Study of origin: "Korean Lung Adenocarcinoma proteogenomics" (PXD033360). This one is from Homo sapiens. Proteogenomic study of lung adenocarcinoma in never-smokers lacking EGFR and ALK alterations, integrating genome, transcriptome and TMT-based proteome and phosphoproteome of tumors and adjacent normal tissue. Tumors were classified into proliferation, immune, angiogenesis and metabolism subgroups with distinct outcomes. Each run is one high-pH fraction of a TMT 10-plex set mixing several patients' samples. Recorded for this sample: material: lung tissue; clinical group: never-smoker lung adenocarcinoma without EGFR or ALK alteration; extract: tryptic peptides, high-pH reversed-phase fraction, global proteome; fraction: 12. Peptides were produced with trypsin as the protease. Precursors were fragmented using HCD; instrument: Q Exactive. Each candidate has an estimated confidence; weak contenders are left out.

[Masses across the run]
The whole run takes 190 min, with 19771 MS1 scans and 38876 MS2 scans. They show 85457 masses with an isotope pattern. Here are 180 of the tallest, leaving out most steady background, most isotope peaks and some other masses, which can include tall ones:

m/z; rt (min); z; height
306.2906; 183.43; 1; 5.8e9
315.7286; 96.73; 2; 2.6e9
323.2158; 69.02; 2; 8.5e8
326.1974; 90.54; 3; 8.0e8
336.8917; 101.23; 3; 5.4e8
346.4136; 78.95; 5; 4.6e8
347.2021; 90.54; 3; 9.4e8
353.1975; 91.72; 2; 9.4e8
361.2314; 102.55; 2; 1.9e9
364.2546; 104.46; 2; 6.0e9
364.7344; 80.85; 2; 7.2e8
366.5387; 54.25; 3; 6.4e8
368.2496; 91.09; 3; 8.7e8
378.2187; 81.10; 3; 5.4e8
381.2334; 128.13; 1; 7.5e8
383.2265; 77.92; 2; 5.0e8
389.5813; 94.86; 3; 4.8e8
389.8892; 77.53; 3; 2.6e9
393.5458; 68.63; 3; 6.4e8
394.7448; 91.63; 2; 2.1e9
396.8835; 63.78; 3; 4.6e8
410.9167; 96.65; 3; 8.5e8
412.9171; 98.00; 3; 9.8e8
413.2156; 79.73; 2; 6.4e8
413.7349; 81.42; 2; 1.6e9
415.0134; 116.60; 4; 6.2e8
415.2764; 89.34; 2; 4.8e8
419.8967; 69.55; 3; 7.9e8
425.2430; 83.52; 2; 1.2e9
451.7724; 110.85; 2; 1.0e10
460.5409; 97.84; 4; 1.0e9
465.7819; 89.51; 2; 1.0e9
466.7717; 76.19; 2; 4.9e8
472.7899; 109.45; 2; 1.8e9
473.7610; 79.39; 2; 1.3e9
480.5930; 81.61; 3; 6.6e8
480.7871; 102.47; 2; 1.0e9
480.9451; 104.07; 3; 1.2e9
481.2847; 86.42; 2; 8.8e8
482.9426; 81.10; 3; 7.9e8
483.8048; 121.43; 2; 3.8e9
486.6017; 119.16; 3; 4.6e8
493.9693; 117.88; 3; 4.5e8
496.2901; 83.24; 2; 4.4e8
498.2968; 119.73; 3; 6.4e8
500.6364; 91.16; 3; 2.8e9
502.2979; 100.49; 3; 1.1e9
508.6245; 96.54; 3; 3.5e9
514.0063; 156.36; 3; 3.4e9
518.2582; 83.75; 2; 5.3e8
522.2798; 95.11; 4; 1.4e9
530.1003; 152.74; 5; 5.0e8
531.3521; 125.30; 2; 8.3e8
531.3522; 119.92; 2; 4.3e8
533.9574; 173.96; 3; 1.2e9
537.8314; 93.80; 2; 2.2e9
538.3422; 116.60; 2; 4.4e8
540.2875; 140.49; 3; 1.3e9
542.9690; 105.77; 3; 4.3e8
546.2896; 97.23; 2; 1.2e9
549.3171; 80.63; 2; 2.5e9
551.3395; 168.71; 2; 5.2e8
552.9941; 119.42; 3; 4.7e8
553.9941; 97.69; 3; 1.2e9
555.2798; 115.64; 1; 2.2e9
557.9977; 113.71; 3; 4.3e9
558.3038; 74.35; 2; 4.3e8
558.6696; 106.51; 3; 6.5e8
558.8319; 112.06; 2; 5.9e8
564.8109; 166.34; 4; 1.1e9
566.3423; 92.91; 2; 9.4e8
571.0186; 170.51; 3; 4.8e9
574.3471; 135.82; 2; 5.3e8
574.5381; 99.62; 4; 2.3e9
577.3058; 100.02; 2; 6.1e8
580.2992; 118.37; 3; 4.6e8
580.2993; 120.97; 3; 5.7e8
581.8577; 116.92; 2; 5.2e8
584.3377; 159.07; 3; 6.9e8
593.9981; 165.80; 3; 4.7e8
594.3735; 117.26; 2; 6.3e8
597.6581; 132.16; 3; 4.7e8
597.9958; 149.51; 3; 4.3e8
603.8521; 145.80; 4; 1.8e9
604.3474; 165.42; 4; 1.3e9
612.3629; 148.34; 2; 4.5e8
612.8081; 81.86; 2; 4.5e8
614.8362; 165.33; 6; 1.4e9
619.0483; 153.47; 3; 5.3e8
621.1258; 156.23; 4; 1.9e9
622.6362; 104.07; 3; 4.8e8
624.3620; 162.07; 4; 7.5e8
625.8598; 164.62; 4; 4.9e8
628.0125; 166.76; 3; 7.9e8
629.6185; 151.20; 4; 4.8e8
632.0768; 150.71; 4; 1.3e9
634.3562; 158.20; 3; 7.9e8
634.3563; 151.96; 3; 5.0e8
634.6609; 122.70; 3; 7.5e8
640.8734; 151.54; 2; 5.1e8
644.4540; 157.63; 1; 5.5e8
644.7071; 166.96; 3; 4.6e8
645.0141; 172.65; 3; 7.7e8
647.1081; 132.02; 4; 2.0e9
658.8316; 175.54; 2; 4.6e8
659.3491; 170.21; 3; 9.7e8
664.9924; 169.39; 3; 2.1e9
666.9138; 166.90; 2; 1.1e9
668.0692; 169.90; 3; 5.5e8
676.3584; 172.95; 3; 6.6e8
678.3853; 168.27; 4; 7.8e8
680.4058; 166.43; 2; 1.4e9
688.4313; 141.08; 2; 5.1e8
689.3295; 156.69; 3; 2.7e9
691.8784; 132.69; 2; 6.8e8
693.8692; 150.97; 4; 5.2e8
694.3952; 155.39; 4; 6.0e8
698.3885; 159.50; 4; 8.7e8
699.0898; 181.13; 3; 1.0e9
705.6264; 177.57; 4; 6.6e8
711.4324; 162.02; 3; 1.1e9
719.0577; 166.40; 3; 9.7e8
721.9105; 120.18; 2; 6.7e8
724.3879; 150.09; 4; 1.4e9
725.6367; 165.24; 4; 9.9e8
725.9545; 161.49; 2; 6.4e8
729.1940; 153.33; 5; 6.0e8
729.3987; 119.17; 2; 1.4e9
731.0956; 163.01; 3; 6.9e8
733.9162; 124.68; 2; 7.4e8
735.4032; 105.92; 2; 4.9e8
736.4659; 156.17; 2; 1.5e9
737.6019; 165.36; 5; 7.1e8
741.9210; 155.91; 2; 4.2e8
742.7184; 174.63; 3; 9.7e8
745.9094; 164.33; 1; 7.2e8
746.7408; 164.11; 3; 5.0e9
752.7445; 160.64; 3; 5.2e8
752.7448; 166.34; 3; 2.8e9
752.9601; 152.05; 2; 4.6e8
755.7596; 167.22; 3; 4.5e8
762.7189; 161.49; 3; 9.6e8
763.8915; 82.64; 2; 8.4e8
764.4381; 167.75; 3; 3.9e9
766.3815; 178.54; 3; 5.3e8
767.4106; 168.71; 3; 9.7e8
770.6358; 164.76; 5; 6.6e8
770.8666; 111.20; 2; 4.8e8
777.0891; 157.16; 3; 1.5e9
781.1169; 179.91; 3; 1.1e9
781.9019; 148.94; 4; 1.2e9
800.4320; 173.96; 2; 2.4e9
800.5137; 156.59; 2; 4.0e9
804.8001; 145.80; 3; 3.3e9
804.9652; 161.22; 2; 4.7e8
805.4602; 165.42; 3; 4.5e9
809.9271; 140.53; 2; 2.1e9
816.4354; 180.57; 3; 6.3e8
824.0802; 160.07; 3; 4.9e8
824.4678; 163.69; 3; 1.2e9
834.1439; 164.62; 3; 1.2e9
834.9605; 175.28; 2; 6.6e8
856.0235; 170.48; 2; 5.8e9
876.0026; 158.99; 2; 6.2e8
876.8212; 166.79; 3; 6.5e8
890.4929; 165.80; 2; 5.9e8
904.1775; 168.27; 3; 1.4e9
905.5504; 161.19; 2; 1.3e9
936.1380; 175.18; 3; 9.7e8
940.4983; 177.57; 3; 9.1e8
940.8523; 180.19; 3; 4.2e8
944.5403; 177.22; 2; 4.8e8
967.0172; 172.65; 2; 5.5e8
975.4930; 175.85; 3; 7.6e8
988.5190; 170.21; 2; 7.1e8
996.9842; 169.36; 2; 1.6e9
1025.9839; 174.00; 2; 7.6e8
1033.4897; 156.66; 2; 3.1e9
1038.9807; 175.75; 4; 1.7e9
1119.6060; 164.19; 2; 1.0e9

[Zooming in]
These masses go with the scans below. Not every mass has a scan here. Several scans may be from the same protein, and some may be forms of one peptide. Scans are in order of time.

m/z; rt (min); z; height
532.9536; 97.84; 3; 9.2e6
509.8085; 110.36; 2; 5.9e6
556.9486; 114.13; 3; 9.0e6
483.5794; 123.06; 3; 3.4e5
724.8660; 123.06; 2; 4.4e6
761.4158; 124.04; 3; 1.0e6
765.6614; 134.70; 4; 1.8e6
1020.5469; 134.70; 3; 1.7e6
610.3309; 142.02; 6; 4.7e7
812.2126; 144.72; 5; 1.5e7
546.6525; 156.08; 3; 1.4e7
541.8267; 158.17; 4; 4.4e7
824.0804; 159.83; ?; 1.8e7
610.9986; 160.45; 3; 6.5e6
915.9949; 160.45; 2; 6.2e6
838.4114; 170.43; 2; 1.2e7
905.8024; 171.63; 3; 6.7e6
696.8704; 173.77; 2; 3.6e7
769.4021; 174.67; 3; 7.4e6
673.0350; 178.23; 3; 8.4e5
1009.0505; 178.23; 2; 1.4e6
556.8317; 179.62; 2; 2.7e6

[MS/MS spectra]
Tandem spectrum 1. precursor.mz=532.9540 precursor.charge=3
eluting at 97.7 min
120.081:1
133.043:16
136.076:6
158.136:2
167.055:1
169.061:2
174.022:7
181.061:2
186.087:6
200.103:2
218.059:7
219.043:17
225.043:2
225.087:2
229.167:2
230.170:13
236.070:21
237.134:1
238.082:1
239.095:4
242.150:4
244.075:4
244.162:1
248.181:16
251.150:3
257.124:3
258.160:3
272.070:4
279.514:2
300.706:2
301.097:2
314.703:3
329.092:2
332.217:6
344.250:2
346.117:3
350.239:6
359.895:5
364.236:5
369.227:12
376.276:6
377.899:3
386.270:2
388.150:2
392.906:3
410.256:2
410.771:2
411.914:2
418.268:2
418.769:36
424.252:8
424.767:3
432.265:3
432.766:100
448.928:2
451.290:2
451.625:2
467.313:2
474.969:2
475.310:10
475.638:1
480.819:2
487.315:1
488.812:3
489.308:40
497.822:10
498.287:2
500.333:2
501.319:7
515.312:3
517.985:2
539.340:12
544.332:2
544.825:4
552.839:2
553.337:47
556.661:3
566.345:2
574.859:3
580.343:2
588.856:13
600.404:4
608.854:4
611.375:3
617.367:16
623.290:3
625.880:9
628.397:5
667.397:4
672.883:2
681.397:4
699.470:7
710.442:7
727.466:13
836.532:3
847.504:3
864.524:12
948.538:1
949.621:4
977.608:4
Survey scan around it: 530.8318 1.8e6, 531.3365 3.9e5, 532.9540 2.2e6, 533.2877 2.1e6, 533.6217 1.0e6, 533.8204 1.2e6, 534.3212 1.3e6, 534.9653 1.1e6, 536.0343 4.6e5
Ranked matches:
1. (tmt)-REIVHIQAGQC(cam)G (0.50)
2. (tmt)-REIVHLQAGQC(cam)G (0.50)
Fragment ions for the first candidate:
| m/z | ion |
|---|---|
| 133.04 | immonium C(cam) |
| 186.09 | int. GQ |
| 200.10 | int. QA |
| 218.06 | y2-H2O |
| 230.17 | cleaved tag |
| 236.07 | y2 |
| 237.13 | int. VH |
| 242.15 | int. IQ |
| 251.15 | int. HI |
| 257.12 | int. QAG |
| 258.16 | b2 2+ |
| 314.70 | b3 2+ |
| 346.12 | y3-H2O |
| 364.24 | b4 2+ |
| 386.27 | b1 |
| 424.25 | b5-NH3 2+ |
| 432.77 | b5 2+ |
| 487.32 | a2 |
| 489.31 | b6 2+ |
| 498.29 | b2-NH3 |
| 515.31 | b2 |
| 544.33 | b7-H2O 2+ |
| 544.83 | b7-NH3 2+ |
| 553.34 | b7 2+ |
| 580.34 | b8-NH3 2+ |
| 588.86 | b8 2+ |
| 600.40 | a3 |
| 608.85 | b9-NH3 2+ |
| 611.38 | b3-NH3 |
| 617.37 | b9 2+ |
| 628.40 | b3 |
| 672.88 | b10-NH3 2+ |
| 681.40 | b10 2+ |
| 699.47 | a4 |
| 710.44 | b4-NH3 |
| 727.47 | b4 |
| 836.53 | a5 |
| 847.50 | b5-NH3 |
| 864.52 | b5 |
| 977.61 | b6 |

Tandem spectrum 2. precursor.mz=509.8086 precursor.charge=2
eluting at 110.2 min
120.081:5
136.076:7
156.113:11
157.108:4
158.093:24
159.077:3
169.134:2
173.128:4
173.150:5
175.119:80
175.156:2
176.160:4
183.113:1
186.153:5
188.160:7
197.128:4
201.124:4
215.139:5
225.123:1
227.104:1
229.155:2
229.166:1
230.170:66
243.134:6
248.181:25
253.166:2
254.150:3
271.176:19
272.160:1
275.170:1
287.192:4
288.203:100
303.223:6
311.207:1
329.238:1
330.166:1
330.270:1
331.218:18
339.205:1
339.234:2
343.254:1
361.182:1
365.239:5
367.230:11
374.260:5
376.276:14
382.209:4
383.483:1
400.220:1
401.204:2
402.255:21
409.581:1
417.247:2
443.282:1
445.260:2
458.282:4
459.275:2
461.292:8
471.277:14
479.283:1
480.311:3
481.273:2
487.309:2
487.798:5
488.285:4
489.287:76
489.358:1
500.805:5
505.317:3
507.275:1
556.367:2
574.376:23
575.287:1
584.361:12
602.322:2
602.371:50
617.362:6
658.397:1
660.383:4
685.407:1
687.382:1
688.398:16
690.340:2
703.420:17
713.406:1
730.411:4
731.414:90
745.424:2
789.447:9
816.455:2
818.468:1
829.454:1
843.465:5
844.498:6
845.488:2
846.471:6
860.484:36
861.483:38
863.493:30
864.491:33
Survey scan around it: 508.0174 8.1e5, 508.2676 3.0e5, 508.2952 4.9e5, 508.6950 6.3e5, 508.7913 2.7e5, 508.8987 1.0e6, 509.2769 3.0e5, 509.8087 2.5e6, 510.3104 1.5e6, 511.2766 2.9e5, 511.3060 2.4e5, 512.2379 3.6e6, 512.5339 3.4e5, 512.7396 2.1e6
Ranked matches:
1. (tmt)-TASIELR (0.90)
2. (tmt)-TASLEIR (0.05)
Fragment ions for the first candidate:
| m/z | ion |
|---|---|
| 157.11 | y1-H2O |
| 158.09 | y1-NH3 |
| 159.08 | int. AS |
| 173.13 | int. SI-CO |
| 175.12 | y1 |
| 183.11 | int. SI-H2O |
| 201.12 | int. SI |
| 215.14 | int. IE-CO |
| 225.12 | int. IE-H2O |
| 230.17 | cleaved tag |
| 243.13 | int. IE |
| 254.15 | int. ASI-H2O |
| 271.18 | y2-NH3 |
| 272.16 | int. ASI |
| 288.20 | y2 |
| 303.22 | a1 |
| 330.17 | int. SIE |
| 331.22 | b1 |
| 374.26 | a2 |
| 400.22 | y3-NH3 |
| 401.20 | int. ASIE |
| 402.26 | b2 |
| 417.25 | y3 |
| 461.29 | a3 |
| 471.28 | b3-H2O |
| 489.29 | b3 |
| 500.81 | precursor-H2O 2+ |
| 574.38 | a4 |
| 584.36 | b4-H2O |
| 602.37 | b4 |
| 617.36 | y5 |
| 688.40 | y6 |
| 703.42 | a5 |
| 713.41 | b5-H2O |
| 731.41 | b5 |
| 844.50 | b6 |

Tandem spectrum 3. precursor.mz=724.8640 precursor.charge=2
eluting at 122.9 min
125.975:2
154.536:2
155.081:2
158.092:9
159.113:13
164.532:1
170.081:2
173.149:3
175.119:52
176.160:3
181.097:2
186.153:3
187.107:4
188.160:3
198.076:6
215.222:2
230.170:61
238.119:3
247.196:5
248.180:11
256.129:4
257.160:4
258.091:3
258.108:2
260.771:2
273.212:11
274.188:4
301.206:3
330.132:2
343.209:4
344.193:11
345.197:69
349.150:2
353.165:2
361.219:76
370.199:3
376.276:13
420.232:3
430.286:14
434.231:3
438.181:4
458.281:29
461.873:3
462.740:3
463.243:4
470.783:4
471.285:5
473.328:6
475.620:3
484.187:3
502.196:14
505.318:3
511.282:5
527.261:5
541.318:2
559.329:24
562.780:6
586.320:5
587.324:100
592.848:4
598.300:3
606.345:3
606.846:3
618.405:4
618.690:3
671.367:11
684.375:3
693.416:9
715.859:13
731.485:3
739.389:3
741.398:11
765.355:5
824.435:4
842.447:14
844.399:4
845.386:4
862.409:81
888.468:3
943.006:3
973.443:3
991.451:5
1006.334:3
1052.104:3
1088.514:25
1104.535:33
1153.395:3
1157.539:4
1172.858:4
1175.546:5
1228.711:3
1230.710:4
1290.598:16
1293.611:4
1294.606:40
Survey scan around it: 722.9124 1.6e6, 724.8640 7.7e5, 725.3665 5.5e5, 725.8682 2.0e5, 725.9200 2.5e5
Ranked matches:
1. (tmt)-DLEPGTMDSVR (0.99)
Fragment ions:
| m/z | ion |
|---|---|
| 155.08 | int. PG |
| 158.09 | y1-NH3 |
| 159.11 | int. SV-CO |
| 175.12 | y1 |
| 187.11 | int. SV |
| 230.17 | cleaved tag |
| 238.12 | int. PGT-H2O |
| 256.13 | int. PGT |
| 257.16 | y2-NH3 |
| 274.19 | y2 |
| 343.21 | y3-H2O |
| 344.19 | y3-NH3 |
| 345.20 | b1 |
| 361.22 | y3 |
| 430.29 | a2 |
| 458.28 | b2 |
| 502.20 | int. PGTMD |
| 559.33 | a3 |
| 587.32 | b3 |
| 684.38 | b4 |
| 715.86 | precursor-H2O 2+ |
| 741.40 | b5 |
| 765.36 | y7 |
| 824.44 | b6-H2O |
| 842.45 | b6 |
| 844.40 | y8-H2O |
| 845.39 | y8-NH3 |
| 862.41 | y8 |
| 973.44 | y9-H2O |
| 991.45 | y9 |
| 1088.51 | b8 |
| 1104.54 | y10 |
| 1157.54 | b9-H2O |
| 1175.55 | b9 |

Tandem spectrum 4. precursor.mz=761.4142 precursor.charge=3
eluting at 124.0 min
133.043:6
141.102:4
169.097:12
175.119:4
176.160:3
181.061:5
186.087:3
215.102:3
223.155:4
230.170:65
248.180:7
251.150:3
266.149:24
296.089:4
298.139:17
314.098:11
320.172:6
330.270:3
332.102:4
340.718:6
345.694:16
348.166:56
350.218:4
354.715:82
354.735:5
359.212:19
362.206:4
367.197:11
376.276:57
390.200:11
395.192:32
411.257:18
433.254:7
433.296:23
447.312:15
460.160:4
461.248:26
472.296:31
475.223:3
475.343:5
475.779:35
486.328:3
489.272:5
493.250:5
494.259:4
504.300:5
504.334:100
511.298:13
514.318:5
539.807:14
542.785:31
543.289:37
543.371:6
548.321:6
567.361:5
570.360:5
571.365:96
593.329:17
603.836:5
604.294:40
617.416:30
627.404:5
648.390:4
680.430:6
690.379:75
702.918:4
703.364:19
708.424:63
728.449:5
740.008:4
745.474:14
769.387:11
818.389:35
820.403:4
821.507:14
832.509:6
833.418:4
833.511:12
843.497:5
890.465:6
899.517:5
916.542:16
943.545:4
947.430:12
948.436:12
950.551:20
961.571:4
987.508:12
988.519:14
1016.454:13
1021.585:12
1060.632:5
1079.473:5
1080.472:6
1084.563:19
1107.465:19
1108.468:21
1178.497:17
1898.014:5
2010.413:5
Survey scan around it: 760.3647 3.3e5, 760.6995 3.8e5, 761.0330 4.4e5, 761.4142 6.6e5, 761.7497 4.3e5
Ranked matches:
1. (tmt)-EIVHIQ(deam)AGQC(cam)GNQIGAK(tmt) (0.50)
2. (tmt)-EIVHLQ(deam)AGQC(cam)GNQIGAK(tmt) (0.50)
Fragment ions for the first candidate:
| m/z | ion |
|---|---|
| 133.04 | immonium C(cam) |
| 186.09 | int. GQ |
| 223.16 | int. HI-CO |
| 230.17 | cleaved tag |
| 251.15 | int. HI |
| 332.10 | int. C(cam)GN |
| 350.22 | int. IVH |
| 354.72 | b4 2+ |
| 359.21 | b1 |
| 376.28 | y1 |
| 411.26 | b5 2+ |
| 447.31 | y2 |
| 460.16 | int. QC(cam)GN |
| 472.30 | b2 |
| 475.78 | b6 2+ |
| 504.33 | y3 |
| 511.30 | b7 2+ |
| 539.81 | b8 2+ |
| 543.37 | a3 |
| 571.37 | b3 |
| 603.84 | b9 2+ |
| 617.42 | y4 |
| 680.43 | a4 |
| 703.36 | b11-H2O 2+ |
| 708.42 | b4 |
| 728.45 | y5-NH3 |
| 745.47 | y5 |
| 769.39 | b12 2+ |
| 821.51 | b5 |
| 833.42 | b13 2+ |
| 899.52 | y7-NH3 |
| 916.54 | y7 |
| 950.55 | b6 |
| 1021.59 | b7 |

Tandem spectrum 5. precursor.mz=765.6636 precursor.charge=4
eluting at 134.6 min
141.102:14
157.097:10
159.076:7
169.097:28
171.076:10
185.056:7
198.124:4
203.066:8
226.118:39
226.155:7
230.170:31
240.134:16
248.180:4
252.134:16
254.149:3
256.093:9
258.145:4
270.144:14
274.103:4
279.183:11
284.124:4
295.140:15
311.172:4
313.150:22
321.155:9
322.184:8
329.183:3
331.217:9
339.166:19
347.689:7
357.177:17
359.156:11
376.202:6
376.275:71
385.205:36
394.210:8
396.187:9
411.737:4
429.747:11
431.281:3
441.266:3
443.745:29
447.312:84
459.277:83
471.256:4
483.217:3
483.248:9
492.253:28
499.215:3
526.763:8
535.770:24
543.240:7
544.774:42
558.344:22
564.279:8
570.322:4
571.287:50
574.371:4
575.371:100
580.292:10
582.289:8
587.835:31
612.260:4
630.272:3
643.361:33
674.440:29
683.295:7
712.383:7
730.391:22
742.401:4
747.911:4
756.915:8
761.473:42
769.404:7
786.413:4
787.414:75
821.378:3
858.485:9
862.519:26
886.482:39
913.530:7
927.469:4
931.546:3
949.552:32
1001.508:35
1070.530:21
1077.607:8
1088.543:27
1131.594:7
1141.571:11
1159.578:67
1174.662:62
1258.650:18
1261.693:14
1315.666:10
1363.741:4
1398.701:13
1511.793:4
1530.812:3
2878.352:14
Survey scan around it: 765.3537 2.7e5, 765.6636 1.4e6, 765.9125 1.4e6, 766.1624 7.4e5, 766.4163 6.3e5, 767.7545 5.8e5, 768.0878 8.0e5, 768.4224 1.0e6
Ranked matches:
1. (tmt)-TQPSSGVDSAVGTLPATSPQSTSVQAK(tmt) (0.99)
Fragment ions:
| m/z | ion |
|---|---|
| 141.10 | int. PA-CO |
| 157.10 | int. GV |
| 159.08 | int. SA |
| 169.10 | int. PA |
| 185.06 | int. DS-H2O |
| 198.12 | int. QP-CO |
| 203.07 | int. DS |
| 226.12 | int. QP |
| 230.17 | cleaved tag |
| 240.13 | int. SAV-H2O |
| 252.13 | int. PAT-H2O |
| 256.09 | int. DSA-H2O |
| 258.15 | int. SAV |
| 270.14 | int. PAT |
| 274.10 | int. DSA |
| 295.14 | int. QPS-H2O |
| 313.15 | int. QPS |
| 329.18 | int. AVGT |
| 331.22 | b1 |
| 357.18 | int. PATS |
| 359.16 | int. SGVD |
| 376.28 | y1 |
| 431.28 | a2 |
| 441.27 | b2-H2O |
| 447.31 | y2 |
| 459.28 | b2 |
| 543.24 | int. PSSGVD |
| 558.34 | y3-NH3 |
| 575.37 | y3 |
| 582.29 | int. PATSPQ |
| 587.84 | y9 2+ |
| 643.36 | b4 |
| 674.44 | y4 |
| 712.38 | b5-H2O |
| 730.39 | b5 |
| 756.92 | y13-H2O 2+ |
| 761.47 | y5 |
| 769.40 | b6-H2O |
| 787.41 | b6 |
| 858.49 | a7 |
| 862.52 | y6 |
| 886.48 | b7 |
| 931.55 | y7-H2O |
| 949.55 | y7 |
| 1001.51 | b8 |
| 1070.53 | b9-H2O |
| 1077.61 | y8 |
| 1088.54 | b9 |
| 1141.57 | b10-H2O |
| 1159.58 | b10 |
| 1174.66 | y9 |
| 1258.65 | b11 |
| 1261.69 | y10 |
| 1315.67 | b12 |
| 1398.70 | b13-H2O |
| 1511.79 | b14-H2O |

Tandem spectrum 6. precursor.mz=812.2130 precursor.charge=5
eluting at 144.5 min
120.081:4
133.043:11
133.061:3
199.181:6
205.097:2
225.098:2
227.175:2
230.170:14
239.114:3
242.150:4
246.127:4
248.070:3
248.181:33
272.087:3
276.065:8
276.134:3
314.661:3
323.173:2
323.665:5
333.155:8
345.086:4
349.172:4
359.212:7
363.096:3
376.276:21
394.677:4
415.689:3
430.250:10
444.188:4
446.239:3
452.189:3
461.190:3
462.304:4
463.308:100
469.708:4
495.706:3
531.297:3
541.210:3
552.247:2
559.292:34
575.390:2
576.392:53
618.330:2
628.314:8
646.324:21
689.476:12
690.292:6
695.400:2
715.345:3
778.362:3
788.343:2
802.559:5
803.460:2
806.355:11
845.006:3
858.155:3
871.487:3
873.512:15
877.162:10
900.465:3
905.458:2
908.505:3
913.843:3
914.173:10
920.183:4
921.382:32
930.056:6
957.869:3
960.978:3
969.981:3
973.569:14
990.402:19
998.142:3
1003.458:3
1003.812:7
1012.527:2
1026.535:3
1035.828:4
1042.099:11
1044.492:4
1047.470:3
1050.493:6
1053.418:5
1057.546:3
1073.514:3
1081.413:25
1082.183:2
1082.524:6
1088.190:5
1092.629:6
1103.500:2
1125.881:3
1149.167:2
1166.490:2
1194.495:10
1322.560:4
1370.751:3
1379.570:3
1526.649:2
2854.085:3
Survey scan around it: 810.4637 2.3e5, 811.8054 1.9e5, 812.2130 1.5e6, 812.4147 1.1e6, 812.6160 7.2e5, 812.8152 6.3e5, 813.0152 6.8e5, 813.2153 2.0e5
Ranked matches:
1. (tmt)-EAESC(cam)DC(cam)LQGFQLTHSLGGGTGSGM(ox)GTLLISK(tmt)IR picked at isotope +2 (0.45)
2. (tmt)-EAESC(cam)DC(cam)LQGFQLTHSLGGGTGSGM(ox)GTLLLSK(tmt)IR picked at isotope +2 (0.45)
Fragment ions for the first candidate:
| m/z | ion |
|---|---|
| 120.08 | immonium F |
| 133.04 | immonium C(cam) |
| 230.17 | cleaved tag |
| 333.16 | int. QGF |
| 345.09 | int. SC(cam)D-H2O |
| 359.21 | b1 |
| 363.10 | int. SC(cam)D |
| 430.25 | b2 |
| 446.24 | int. LQGF |
| 531.30 | a3 |
| 559.29 | b3 |
| 618.33 | a4 |
| 628.31 | b4-H2O |
| 646.32 | b4 |
| 778.36 | a5 |
| 788.34 | b5-H2O |
| 806.36 | b5 |
| 921.38 | b6 |
| 1003.46 | b15 2+ |
| 1053.42 | a7 |
| 1081.41 | b7 |
| 1103.50 | b17 2+ |
| 1194.50 | b8 |
| 1322.56 | b9 |
| 1379.57 | b10 |
| 1526.65 | b11 |

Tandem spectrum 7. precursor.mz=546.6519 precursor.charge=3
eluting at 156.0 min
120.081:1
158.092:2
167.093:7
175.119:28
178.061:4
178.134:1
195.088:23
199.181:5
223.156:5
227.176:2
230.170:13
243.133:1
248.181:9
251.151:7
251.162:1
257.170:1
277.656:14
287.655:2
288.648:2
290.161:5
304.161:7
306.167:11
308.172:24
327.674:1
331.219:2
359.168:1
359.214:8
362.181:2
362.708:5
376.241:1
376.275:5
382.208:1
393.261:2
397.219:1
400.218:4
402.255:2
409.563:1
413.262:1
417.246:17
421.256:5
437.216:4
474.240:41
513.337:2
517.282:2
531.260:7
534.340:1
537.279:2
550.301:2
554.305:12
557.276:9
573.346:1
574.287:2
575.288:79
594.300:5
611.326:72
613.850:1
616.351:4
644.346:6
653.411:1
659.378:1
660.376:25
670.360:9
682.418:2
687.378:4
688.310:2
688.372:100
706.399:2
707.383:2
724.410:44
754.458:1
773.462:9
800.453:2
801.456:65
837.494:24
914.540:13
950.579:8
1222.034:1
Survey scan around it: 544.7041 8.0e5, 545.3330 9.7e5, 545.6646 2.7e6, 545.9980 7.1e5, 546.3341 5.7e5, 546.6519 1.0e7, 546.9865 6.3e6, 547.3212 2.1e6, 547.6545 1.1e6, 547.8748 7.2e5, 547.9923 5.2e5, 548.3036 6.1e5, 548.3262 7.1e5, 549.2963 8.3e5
Ranked matches:
1. (tmt)-EDTLLLIGHLER (0.99)
Fragment ions:
| m/z | ion |
|---|---|
| 158.09 | y1-NH3 |
| 167.09 | int. GH-CO |
| 175.12 | y1 |
| 195.09 | int. GH |
| 199.18 | int. LL-CO |
| 223.16 | int. HL-CO |
| 227.18 | int. LL |
| 230.17 | cleaved tag |
| 243.13 | int. LE |
| 251.15 | int. HL |
| 277.66 | y4 2+ |
| 304.16 | y2 |
| 306.17 | y5 2+ |
| 308.17 | int. IGH |
| 331.22 | a1 |
| 359.21 | b1 |
| 362.71 | y6 2+ |
| 400.22 | y3-NH3 |
| 417.25 | y3 |
| 421.26 | int. LIGH |
| 437.22 | int. GHLE |
| 474.24 | b2 |
| 537.28 | y4-NH3 |
| 554.31 | y4 |
| 557.28 | b3-H2O |
| 575.29 | b3 |
| 594.30 | y5-NH3 |
| 611.33 | y5 |
| 660.38 | a4 |
| 670.36 | b4-H2O |
| 688.37 | b4 |
| 706.40 | y6-H2O |
| 707.38 | y6-NH3 |
| 724.41 | y6 |
| 773.46 | a5 |
| 801.46 | b5 |
| 837.49 | y7 |
| 914.54 | b6 |
| 950.58 | y8 |

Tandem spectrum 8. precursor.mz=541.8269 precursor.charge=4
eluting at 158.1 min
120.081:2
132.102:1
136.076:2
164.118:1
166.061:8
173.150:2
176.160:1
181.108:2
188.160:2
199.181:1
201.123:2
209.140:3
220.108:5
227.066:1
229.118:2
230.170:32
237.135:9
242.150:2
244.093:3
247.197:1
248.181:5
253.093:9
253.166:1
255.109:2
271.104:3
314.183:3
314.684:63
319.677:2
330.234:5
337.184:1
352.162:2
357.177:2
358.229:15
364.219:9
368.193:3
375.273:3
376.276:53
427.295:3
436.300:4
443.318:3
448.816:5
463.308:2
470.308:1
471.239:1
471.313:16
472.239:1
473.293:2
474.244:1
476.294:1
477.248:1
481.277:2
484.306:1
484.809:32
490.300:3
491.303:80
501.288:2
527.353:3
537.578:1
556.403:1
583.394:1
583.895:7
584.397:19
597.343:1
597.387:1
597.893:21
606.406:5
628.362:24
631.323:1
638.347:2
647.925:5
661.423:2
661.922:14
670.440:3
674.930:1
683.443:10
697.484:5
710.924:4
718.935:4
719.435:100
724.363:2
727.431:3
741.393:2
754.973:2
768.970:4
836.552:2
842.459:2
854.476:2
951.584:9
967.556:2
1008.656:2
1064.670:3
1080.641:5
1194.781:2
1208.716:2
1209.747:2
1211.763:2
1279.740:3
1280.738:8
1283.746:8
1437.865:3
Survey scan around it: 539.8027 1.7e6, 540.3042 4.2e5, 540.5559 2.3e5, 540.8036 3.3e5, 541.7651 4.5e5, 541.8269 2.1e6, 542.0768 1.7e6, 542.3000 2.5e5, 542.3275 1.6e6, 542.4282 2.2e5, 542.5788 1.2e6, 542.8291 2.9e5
Ranked matches:
1. (tmt)-QLIIRDILQDVHDK(tmt) (0.99)
Fragment ions:
| m/z | ion |
|---|---|
| 201.12 | int. DI-CO |
| 209.14 | int. VH-CO |
| 229.12 | int. DI |
| 230.17 | cleaved tag |
| 237.14 | int. VH |
| 242.15 | int. LQ |
| 244.09 | int. QD |
| 253.09 | int. HD |
| 314.68 | y3 2+ |
| 330.23 | a1 |
| 352.16 | int. DVH |
| 357.18 | int. LQD |
| 358.23 | b1 |
| 364.22 | y4 2+ |
| 376.28 | y1 |
| 427.30 | b5 2+ |
| 443.32 | a2 |
| 471.31 | b2 |
| 473.29 | y2-H2O |
| 476.29 | b6-NH3 2+ |
| 477.25 | y6-NH3 2+ |
| 484.81 | b6 2+ |
| 491.30 | y2 |
| 556.40 | a3 |
| 584.40 | b3 |
| 597.89 | b8 2+ |
| 628.36 | y3 |
| 661.92 | b9 2+ |
| 697.48 | b4 |
| 710.92 | b10-NH3 2+ |
| 719.44 | b10 2+ |
| 727.43 | y4 |
| 768.97 | b11 2+ |
| 836.55 | b5-NH3 |
| 842.46 | y5 |
| 951.58 | b6-NH3 |
| 1064.67 | b7-NH3 |
| 1194.78 | b8 |
| 1437.87 | b10 |

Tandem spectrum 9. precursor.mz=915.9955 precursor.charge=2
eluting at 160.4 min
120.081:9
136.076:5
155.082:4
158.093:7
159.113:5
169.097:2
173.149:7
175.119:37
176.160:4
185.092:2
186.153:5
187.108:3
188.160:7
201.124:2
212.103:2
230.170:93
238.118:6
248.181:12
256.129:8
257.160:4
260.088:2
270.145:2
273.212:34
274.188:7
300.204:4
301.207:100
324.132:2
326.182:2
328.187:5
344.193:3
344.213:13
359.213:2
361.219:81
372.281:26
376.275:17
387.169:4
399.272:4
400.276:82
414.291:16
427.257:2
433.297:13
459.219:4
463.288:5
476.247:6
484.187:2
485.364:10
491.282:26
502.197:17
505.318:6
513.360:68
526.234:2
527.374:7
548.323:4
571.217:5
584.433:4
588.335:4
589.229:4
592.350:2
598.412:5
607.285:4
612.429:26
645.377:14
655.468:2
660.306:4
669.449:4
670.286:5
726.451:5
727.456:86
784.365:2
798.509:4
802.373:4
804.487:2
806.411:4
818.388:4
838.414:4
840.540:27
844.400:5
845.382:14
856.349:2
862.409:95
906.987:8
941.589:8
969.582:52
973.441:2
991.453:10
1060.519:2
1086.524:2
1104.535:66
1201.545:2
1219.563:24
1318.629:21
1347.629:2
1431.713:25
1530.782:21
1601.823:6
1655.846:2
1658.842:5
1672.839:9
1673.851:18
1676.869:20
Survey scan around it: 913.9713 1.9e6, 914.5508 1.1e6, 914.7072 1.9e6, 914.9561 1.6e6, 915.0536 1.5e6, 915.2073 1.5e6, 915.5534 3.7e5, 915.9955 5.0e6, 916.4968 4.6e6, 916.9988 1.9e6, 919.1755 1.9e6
Against scan 3, this peptide measures about 382.26 Da heavier. Shared peaks include that scan's y1, y2, y3, y8, y9 and y10. Shifted by that mass: that scan's b1 to 727.46 (b5 here), b2 to 840.54 (b6 here), b3 to 969.58 (b7 here).
Ranked matches:
1. (tmt)-AVLVDLEPGTMDSVR (0.99)
Fragment ions:
| m/z | ion |
|---|---|
| 155.08 | int. PG |
| 158.09 | y1-NH3 |
| 159.11 | int. SV-CO |
| 169.10 | int. SV-H2O |
| 175.12 | y1 |
| 187.11 | int. SV |
| 230.17 | cleaved tag |
| 238.12 | int. PGT-H2O |
| 256.13 | int. PGT |
| 257.16 | y2-NH3 |
| 273.21 | a1 |
| 274.19 | y2 |
| 301.21 | b1 |
| 328.19 | int. LVD |
| 344.19 | y3-NH3 |
| 361.22 | y3 |
| 372.28 | a2 |
| 387.17 | int. PGTM |
| 400.28 | b2 |
| 427.26 | int. VLVD |
| 459.22 | y4-NH3 |
| 476.25 | y4 |
| 485.36 | a3 |
| 502.20 | int. PGTMD |
| 513.36 | b3 |
| 584.43 | a4 |
| 589.23 | int. PGTMDS |
| 607.29 | y5 |
| 612.43 | b4 |
| 727.46 | b5 |
| 840.54 | b6 |
| 844.40 | y8-H2O |
| 845.38 | y8-NH3 |
| 862.41 | y8 |
| 906.99 | precursor-H2O 2+ |
| 941.59 | a7 |
| 969.58 | b7 |
| 973.44 | y9-H2O |
| 991.45 | y9 |
| 1086.52 | y10-H2O |
| 1104.54 | y10 |
| 1201.55 | y11-H2O |
| 1219.56 | y11 |
| 1318.63 | y12 |
| 1431.71 | y13 |
| 1530.78 | y14 |

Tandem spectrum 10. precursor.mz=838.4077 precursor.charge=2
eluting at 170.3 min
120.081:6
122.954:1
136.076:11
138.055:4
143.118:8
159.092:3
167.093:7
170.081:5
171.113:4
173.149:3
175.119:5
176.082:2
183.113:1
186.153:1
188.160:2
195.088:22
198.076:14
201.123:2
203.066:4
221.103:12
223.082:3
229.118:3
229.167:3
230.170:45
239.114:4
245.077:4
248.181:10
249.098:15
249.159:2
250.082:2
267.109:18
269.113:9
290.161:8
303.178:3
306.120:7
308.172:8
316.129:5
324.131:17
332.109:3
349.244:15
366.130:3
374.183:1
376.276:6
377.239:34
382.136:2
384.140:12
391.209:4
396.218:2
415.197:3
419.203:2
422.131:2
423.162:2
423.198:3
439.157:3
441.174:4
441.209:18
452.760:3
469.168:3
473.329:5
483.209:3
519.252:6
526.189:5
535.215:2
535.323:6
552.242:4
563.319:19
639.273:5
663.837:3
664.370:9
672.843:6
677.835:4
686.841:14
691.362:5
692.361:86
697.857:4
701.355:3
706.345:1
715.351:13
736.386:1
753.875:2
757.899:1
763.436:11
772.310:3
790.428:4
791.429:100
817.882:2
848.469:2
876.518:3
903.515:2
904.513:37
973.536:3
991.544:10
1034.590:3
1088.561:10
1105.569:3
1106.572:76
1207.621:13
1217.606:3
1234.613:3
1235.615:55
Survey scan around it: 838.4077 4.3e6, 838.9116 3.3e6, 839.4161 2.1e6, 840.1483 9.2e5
Ranked matches:
1. (tmt)-FWEVISDEHGID (0.99)
Fragment ions:
| m/z | ion |
|---|---|
| 120.08 | immonium F |
| 143.12 | int. GI-CO |
| 159.09 | immonium W |
| 167.09 | int. HG-CO |
| 171.11 | int. GI |
| 183.11 | int. IS-H2O |
| 195.09 | int. HG |
| 201.12 | int. IS |
| 203.07 | int. SD |
| 229.12 | y2-H2O |
| 230.17 | cleaved tag |
| 239.11 | int. EH-CO |
| 245.08 | int. DE |
| 249.10 | int. EH-H2O |
| 267.11 | int. EH |
| 306.12 | int. EHG-H2O |
| 308.17 | int. HGI |
| 316.13 | int. WE |
| 324.13 | int. EHG |
| 332.11 | int. SDE |
| 349.24 | a1 |
| 377.24 | b1 |
| 382.14 | int. DEH |
| 415.20 | int. WEV |
| 423.20 | y4-H2O |
| 439.16 | int. DEHG |
| 441.21 | y4 |
| 469.17 | int. SDEH |
| 535.32 | a2 |
| 552.24 | y5-H2O |
| 563.32 | b2 |
| 664.37 | a3 |
| 677.84 | b9-H2O 2+ |
| 686.84 | b9 2+ |
| 692.36 | b3 |
| 706.35 | b10-H2O 2+ |
| 715.35 | b10 2+ |
| 763.44 | a4 |
| 772.31 | y7 |
| 791.43 | b4 |
| 876.52 | a5 |
| 904.51 | b5 |
| 973.54 | b6-H2O |
| 991.54 | b6 |
| 1088.56 | b7-H2O |
| 1106.57 | b7 |
| 1207.62 | a8 |
| 1217.61 | b8-H2O |
| 1235.62 | b8 |

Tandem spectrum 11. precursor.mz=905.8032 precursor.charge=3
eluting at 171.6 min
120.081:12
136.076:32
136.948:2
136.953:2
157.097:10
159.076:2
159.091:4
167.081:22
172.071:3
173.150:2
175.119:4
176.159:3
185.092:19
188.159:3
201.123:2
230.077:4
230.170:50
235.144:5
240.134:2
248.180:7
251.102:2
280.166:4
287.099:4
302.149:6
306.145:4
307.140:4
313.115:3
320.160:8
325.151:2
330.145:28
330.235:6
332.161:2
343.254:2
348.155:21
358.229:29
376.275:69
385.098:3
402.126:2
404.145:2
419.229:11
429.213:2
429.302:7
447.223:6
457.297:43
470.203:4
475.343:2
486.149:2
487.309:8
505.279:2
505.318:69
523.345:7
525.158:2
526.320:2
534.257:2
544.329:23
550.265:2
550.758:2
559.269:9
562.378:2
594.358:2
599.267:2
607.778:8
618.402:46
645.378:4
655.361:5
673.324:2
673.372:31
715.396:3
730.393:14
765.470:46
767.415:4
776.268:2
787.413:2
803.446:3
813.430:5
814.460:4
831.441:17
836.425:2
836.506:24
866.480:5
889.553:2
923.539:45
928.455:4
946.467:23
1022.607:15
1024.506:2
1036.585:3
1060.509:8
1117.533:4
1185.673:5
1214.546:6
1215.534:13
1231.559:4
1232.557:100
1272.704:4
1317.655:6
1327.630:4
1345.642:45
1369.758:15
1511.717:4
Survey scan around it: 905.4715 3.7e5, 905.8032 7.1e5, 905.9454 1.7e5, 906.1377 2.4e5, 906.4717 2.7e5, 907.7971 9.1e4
Ranked matches:
1. (tmt)-QVSEGTDNGDLPSYVSAFIEK(tmt) picked at isotope +1 (0.99)
Fragment ions:
| m/z | ion |
|---|---|
| 120.08 | immonium F |
| 136.08 | immonium Y |
| 157.10 | int. PS-CO |
| 159.08 | int. GT |
| 167.08 | int. PS-H2O |
| 172.07 | int. NG |
| 185.09 | int. PS |
| 230.08 | int. DN |
| 230.17 | cleaved tag |
| 251.10 | int. SY |
| 287.10 | int. DNG |
| 306.15 | int. SAF |
| 330.15 | int. PSY-H2O |
| 330.24 | a1 |
| 348.16 | int. PSY |
| 358.23 | b1 |
| 376.28 | y1 |
| 402.13 | int. DNGD |
| 419.23 | int. SAFI |
| 429.30 | a2 |
| 447.22 | int. PSYV |
| 457.30 | b2 |
| 487.31 | y2-H2O |
| 505.32 | y2 |
| 526.32 | b3-H2O |
| 534.26 | int. PSYVS |
| 544.33 | b3 |
| 618.40 | y3 |
| 645.38 | a4 |
| 655.36 | b4-H2O |
| 673.37 | b4 |
| 730.39 | b5 |
| 765.47 | y4 |
| 803.45 | a6 |
| 813.43 | b6-H2O |
| 831.44 | b6 |
| 836.51 | y5 |
| 923.54 | y6 |
| 928.46 | b7-H2O |
| 946.47 | b7 |
| 1022.61 | y7 |
| 1060.51 | b8 |
| 1117.53 | b9 |
| 1185.67 | y8 |
| 1214.55 | b10-H2O |
| 1215.53 | b10-NH3 |
| 1232.56 | b10 |
| 1272.70 | y9 |
| 1317.66 | a11 |
| 1327.63 | b11-H2O |
| 1345.64 | b11 |
| 1369.76 | y10 |
| 1511.72 | b13-H2O |

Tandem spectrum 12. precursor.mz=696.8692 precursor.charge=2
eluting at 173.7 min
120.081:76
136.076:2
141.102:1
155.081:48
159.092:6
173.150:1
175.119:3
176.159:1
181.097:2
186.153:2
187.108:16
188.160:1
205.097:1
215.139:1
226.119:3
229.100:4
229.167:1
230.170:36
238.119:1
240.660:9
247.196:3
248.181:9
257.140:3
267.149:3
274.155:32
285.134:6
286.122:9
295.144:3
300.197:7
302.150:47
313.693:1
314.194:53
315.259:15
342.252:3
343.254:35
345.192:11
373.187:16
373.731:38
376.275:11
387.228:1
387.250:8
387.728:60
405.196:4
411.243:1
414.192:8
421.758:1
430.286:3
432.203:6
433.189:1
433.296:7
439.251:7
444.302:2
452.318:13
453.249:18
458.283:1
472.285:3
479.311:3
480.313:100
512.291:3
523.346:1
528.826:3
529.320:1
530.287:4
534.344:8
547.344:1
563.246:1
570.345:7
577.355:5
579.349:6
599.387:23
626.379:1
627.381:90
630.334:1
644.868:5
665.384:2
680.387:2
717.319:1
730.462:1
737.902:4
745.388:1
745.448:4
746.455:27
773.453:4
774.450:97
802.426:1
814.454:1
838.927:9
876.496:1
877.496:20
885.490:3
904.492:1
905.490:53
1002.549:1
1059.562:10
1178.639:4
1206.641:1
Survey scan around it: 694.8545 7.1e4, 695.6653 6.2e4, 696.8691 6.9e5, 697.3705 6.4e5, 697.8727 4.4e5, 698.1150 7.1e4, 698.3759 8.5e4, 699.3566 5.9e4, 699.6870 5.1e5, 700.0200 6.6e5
Ranked matches:
1. (tmt)-LHFFMPGFAP (0.99)
Fragment ions:
| m/z | ion |
|---|---|
| 120.08 | immonium F |
| 155.08 | int. PG |
| 187.11 | y2 |
| 205.10 | int. GF |
| 229.10 | int. MP |
| 230.17 | cleaved tag |
| 257.14 | int. HF-CO |
| 267.15 | int. FF-CO |
| 285.13 | int. HF |
| 286.12 | int. MPG |
| 295.14 | int. FF |
| 302.15 | int. PGF |
| 315.26 | a1 |
| 343.25 | b1 |
| 373.19 | y4-H2O |
| 432.20 | int. HFF |
| 433.19 | int. FMPG |
| 452.32 | a2 |
| 453.25 | b5 2+ |
| 480.31 | b2 |
| 530.29 | b7 2+ |
| 563.25 | int. HFFM |
| 599.39 | a3 |
| 627.38 | b3 |
| 630.33 | b9-H2O 2+ |
| 746.46 | a4 |
| 774.45 | b4 |
| 877.50 | a5 |
| 905.49 | b5 |
| 1002.55 | b6 |
| 1059.56 | b7 |
| 1178.64 | a8 |
| 1206.64 | b8 |

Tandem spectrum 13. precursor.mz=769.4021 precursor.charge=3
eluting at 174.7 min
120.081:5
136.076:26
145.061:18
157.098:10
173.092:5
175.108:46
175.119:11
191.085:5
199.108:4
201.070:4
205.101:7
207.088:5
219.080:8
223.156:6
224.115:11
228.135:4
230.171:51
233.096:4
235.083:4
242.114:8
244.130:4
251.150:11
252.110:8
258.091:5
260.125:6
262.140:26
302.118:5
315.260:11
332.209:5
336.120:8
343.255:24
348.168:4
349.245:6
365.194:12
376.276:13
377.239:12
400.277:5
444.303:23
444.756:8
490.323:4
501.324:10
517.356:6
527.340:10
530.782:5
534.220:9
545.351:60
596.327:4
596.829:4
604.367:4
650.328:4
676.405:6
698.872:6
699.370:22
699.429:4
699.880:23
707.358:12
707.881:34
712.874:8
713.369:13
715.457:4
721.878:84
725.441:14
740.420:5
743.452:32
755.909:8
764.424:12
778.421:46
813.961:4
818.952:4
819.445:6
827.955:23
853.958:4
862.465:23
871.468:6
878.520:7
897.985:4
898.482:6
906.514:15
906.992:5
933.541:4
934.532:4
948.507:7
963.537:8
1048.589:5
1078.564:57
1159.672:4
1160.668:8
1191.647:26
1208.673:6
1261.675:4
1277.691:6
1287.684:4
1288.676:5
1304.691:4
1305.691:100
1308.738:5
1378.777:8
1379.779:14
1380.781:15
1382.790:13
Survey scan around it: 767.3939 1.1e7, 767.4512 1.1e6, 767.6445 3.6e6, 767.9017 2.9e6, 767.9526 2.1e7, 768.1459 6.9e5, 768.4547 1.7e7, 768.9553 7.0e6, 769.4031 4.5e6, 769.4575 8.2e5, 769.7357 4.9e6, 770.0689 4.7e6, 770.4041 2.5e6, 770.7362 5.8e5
Ranked matches:
1. (tmt)-LTTPTYGDLNHLVSATMSGV (0.99)
Fragment ions:
| m/z | ion |
|---|---|
| 136.08 | immonium Y |
| 145.06 | int. SG |
| 157.10 | y2-H2O |
| 173.09 | int. AT |
| 175.11 | y2 |
| 191.09 | int. MS-CO |
| 199.11 | int. TP |
| 201.07 | int. MS-H2O |
| 205.10 | int. TM-CO |
| 219.08 | int. MS |
| 223.16 | int. HL-CO |
| 224.12 | int. NH-CO |
| 228.14 | int. LN |
| 230.17 | cleaved tag |
| 233.10 | int. TM |
| 242.11 | int. SAT-H2O |
| 244.13 | y3-H2O |
| 251.15 | int. HL |
| 252.11 | int. NH |
| 260.13 | int. SAT |
| 262.14 | y3 |
| 315.26 | a1 |
| 336.12 | int. YGD |
| 343.26 | b1 |
| 365.19 | int. LNH |
| 444.30 | b2 |
| 517.36 | a3 |
| 527.34 | b3-H2O |
| 534.22 | int. PTYGD |
| 545.35 | b3 |
| 712.87 | b11-H2O 2+ |
| 713.37 | b11-NH3 2+ |
| 715.46 | a5 |
| 721.88 | b11 2+ |
| 725.44 | b5-H2O |
| 743.45 | b5 |
| 778.42 | b12 2+ |
| 818.95 | b13-H2O 2+ |
| 819.45 | b13-NH3 2+ |
| 827.96 | b13 2+ |
| 862.47 | b14-H2O 2+ |
| 871.47 | b14 2+ |
| 878.52 | a6 |
| 897.99 | b15-H2O 2+ |
| 898.48 | b15-NH3 2+ |
| 906.51 | b6 |
| 906.99 | b15 2+ |
| 948.51 | b16-H2O 2+ |
| 963.54 | b7 |
| 1078.56 | b8 |
| 1191.65 | b9 |
| 1277.69 | a10 |
| 1287.68 | b10-H2O |
| 1288.68 | b10-NH3 |
| 1305.69 | b10 |

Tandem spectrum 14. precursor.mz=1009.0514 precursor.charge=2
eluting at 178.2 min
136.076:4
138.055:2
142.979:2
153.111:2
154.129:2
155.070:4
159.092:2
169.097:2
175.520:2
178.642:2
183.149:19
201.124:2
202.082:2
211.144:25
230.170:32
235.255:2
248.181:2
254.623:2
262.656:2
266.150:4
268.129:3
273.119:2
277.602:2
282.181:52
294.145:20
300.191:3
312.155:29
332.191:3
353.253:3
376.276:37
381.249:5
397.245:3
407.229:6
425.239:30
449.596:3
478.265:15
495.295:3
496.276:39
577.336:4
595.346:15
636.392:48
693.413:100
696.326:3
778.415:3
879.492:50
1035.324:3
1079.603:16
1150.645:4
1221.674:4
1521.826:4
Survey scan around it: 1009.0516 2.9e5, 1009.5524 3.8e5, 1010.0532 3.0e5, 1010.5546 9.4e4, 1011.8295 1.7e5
Ranked matches:
1. (ac)-ATPLAVNSAASLWGPYK(tmt) (0.99)
Fragment ions:
| m/z | ion |
|---|---|
| 136.08 | immonium Y |
| 159.09 | immonium W |
| 183.15 | int. PL-CO |
| 201.12 | int. SL |
| 202.08 | int. NS |
| 211.14 | int. PL |
| 230.17 | cleaved tag |
| 273.12 | int. NSA |
| 282.18 | int. PLA |
| 294.15 | b3-H2O |
| 312.16 | b3 |
| 376.28 | y1 |
| 381.25 | int. PLAV |
| 397.25 | a4 |
| 407.23 | b4-H2O |
| 425.24 | b4 |
| 478.27 | b5-H2O |
| 495.30 | int. PLAVN |
| 496.28 | b5 |
| 577.34 | b6-H2O |
| 595.35 | b6 |
| 636.39 | y3 |
| 693.41 | y4 |
| 778.42 | b8-H2O |
| 879.49 | y5 |
| 1079.60 | y7 |
| 1150.65 | y8 |
| 1221.67 | y9 |
| 1521.83 | y12 |

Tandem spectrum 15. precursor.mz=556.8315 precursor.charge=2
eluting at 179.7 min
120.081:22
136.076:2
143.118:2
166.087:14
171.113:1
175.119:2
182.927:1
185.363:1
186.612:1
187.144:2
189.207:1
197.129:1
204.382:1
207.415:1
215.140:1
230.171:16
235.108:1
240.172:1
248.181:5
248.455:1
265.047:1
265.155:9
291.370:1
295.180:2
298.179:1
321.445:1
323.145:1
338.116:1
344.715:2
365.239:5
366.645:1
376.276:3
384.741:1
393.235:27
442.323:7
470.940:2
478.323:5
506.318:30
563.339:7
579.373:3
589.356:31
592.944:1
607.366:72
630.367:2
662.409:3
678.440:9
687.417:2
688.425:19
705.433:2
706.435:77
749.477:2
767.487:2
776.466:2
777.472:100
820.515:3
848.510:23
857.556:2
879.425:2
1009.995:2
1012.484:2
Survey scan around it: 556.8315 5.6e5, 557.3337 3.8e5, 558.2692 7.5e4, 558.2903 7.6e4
Ranked matches:
1. (tmt)-YLTVAAVF (0.99)
Fragment ions:
| m/z | ion |
|---|---|
| 120.08 | immonium F |
| 136.08 | immonium Y |
| 143.12 | int. VA-CO |
| 166.09 | y1 |
| 171.11 | int. VA |
| 187.14 | int. LT-CO |
| 197.13 | int. LT-H2O |
| 215.14 | int. LT |
| 230.17 | cleaved tag |
| 265.16 | y2 |
| 365.24 | a1 |
| 393.24 | b1 |
| 478.32 | a2 |
| 506.32 | b2 |
| 579.37 | a3 |
| 589.36 | b3-H2O |
| 607.37 | b3 |
| 678.44 | a4 |
| 688.43 | b4-H2O |
| 706.44 | b4 |
| 749.48 | a5 |
| 777.47 | b5 |
| 820.52 | a6 |
| 848.51 | b6 |

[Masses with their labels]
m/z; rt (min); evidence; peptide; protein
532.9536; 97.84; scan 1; (tmt)-REIVHIQAGQC(cam)G (I or L uncertain); TUBB4B (or a close relative)
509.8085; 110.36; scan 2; (tmt)-TASIELR; NUP205 (or a close relative)
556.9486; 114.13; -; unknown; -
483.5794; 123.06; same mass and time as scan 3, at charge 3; (tmt)-DLEPGTMDSVR; TUBB4B (or a close relative)
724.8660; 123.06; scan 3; (tmt)-DLEPGTMDSVR; TUBB4B (or a close relative)
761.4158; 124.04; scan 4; (tmt)-EIVHIQ(deam)AGQC(cam)GNQIGAK(tmt) (I or L uncertain); TUBB4B (or a close relative)
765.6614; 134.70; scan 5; (tmt)-TQPSSGVDSAVGTLPATSPQSTSVQAK(tmt); TCOF1
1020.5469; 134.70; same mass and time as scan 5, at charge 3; (tmt)-TQPSSGVDSAVGTLPATSPQSTSVQAK(tmt); TCOF1
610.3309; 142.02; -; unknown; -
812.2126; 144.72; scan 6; (tmt)-EAESC(cam)DC(cam)LQGFQLTHSLGGGTGSGM(ox)GTLLISK(tmt)IR picked at isotope +2 (I or L uncertain); TUBB4B (or a close relative)
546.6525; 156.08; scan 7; (tmt)-EDTLLLIGHLER; NUP205
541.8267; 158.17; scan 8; (tmt)-QLIIRDILQDVHDK(tmt); NUP205
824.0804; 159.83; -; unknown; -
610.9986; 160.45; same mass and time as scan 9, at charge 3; (tmt)-AVLVDLEPGTMDSVR; TUBB4B (or a close relative)
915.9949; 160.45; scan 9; (tmt)-AVLVDLEPGTMDSVR; TUBB4B (or a close relative)
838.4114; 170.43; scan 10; (tmt)-FWEVISDEHGID; TUBB4B (or a close relative)
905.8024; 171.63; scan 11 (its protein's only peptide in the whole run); (tmt)-QVSEGTDNGDLPSYVSAFIEK(tmt) picked at isotope +1; RINT1 (rests on one peptide)
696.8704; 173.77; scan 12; (tmt)-LHFFMPGFAP; TUBB4B (or a close relative)
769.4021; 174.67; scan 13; (tmt)-LTTPTYGDLNHLVSATMSGV; TUBB4B (or a close relative)
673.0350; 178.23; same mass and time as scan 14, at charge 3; (ac)-ATPLAVNSAASLWGPYK(tmt); NUP205
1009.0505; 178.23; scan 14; (ac)-ATPLAVNSAASLWGPYK(tmt); NUP205
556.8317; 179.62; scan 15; (tmt)-YLTVAAVF; TUBB4B (or a close relative)

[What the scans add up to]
- Scans 1, 3, 4, 6, 9, 10, 12, 13 and 15: 9 peptides of Tubulin beta-4B chain (TUBB4B, P68371). These scans cover residues 2-31, 63-77, 123-156, 217-236, 263-272 and 310-317 of its 445 residues. Each could also come from a close relative.
- Scans 2, 7, 8 and 14: 4 peptides of Nuclear pore complex protein Nup205 (NUP205, Q92621). These scans cover residues 2-18, 244-255, 1119-1125 and 1308-1321 of its 2012 residues. 1 of the peptides could also come from a close relative.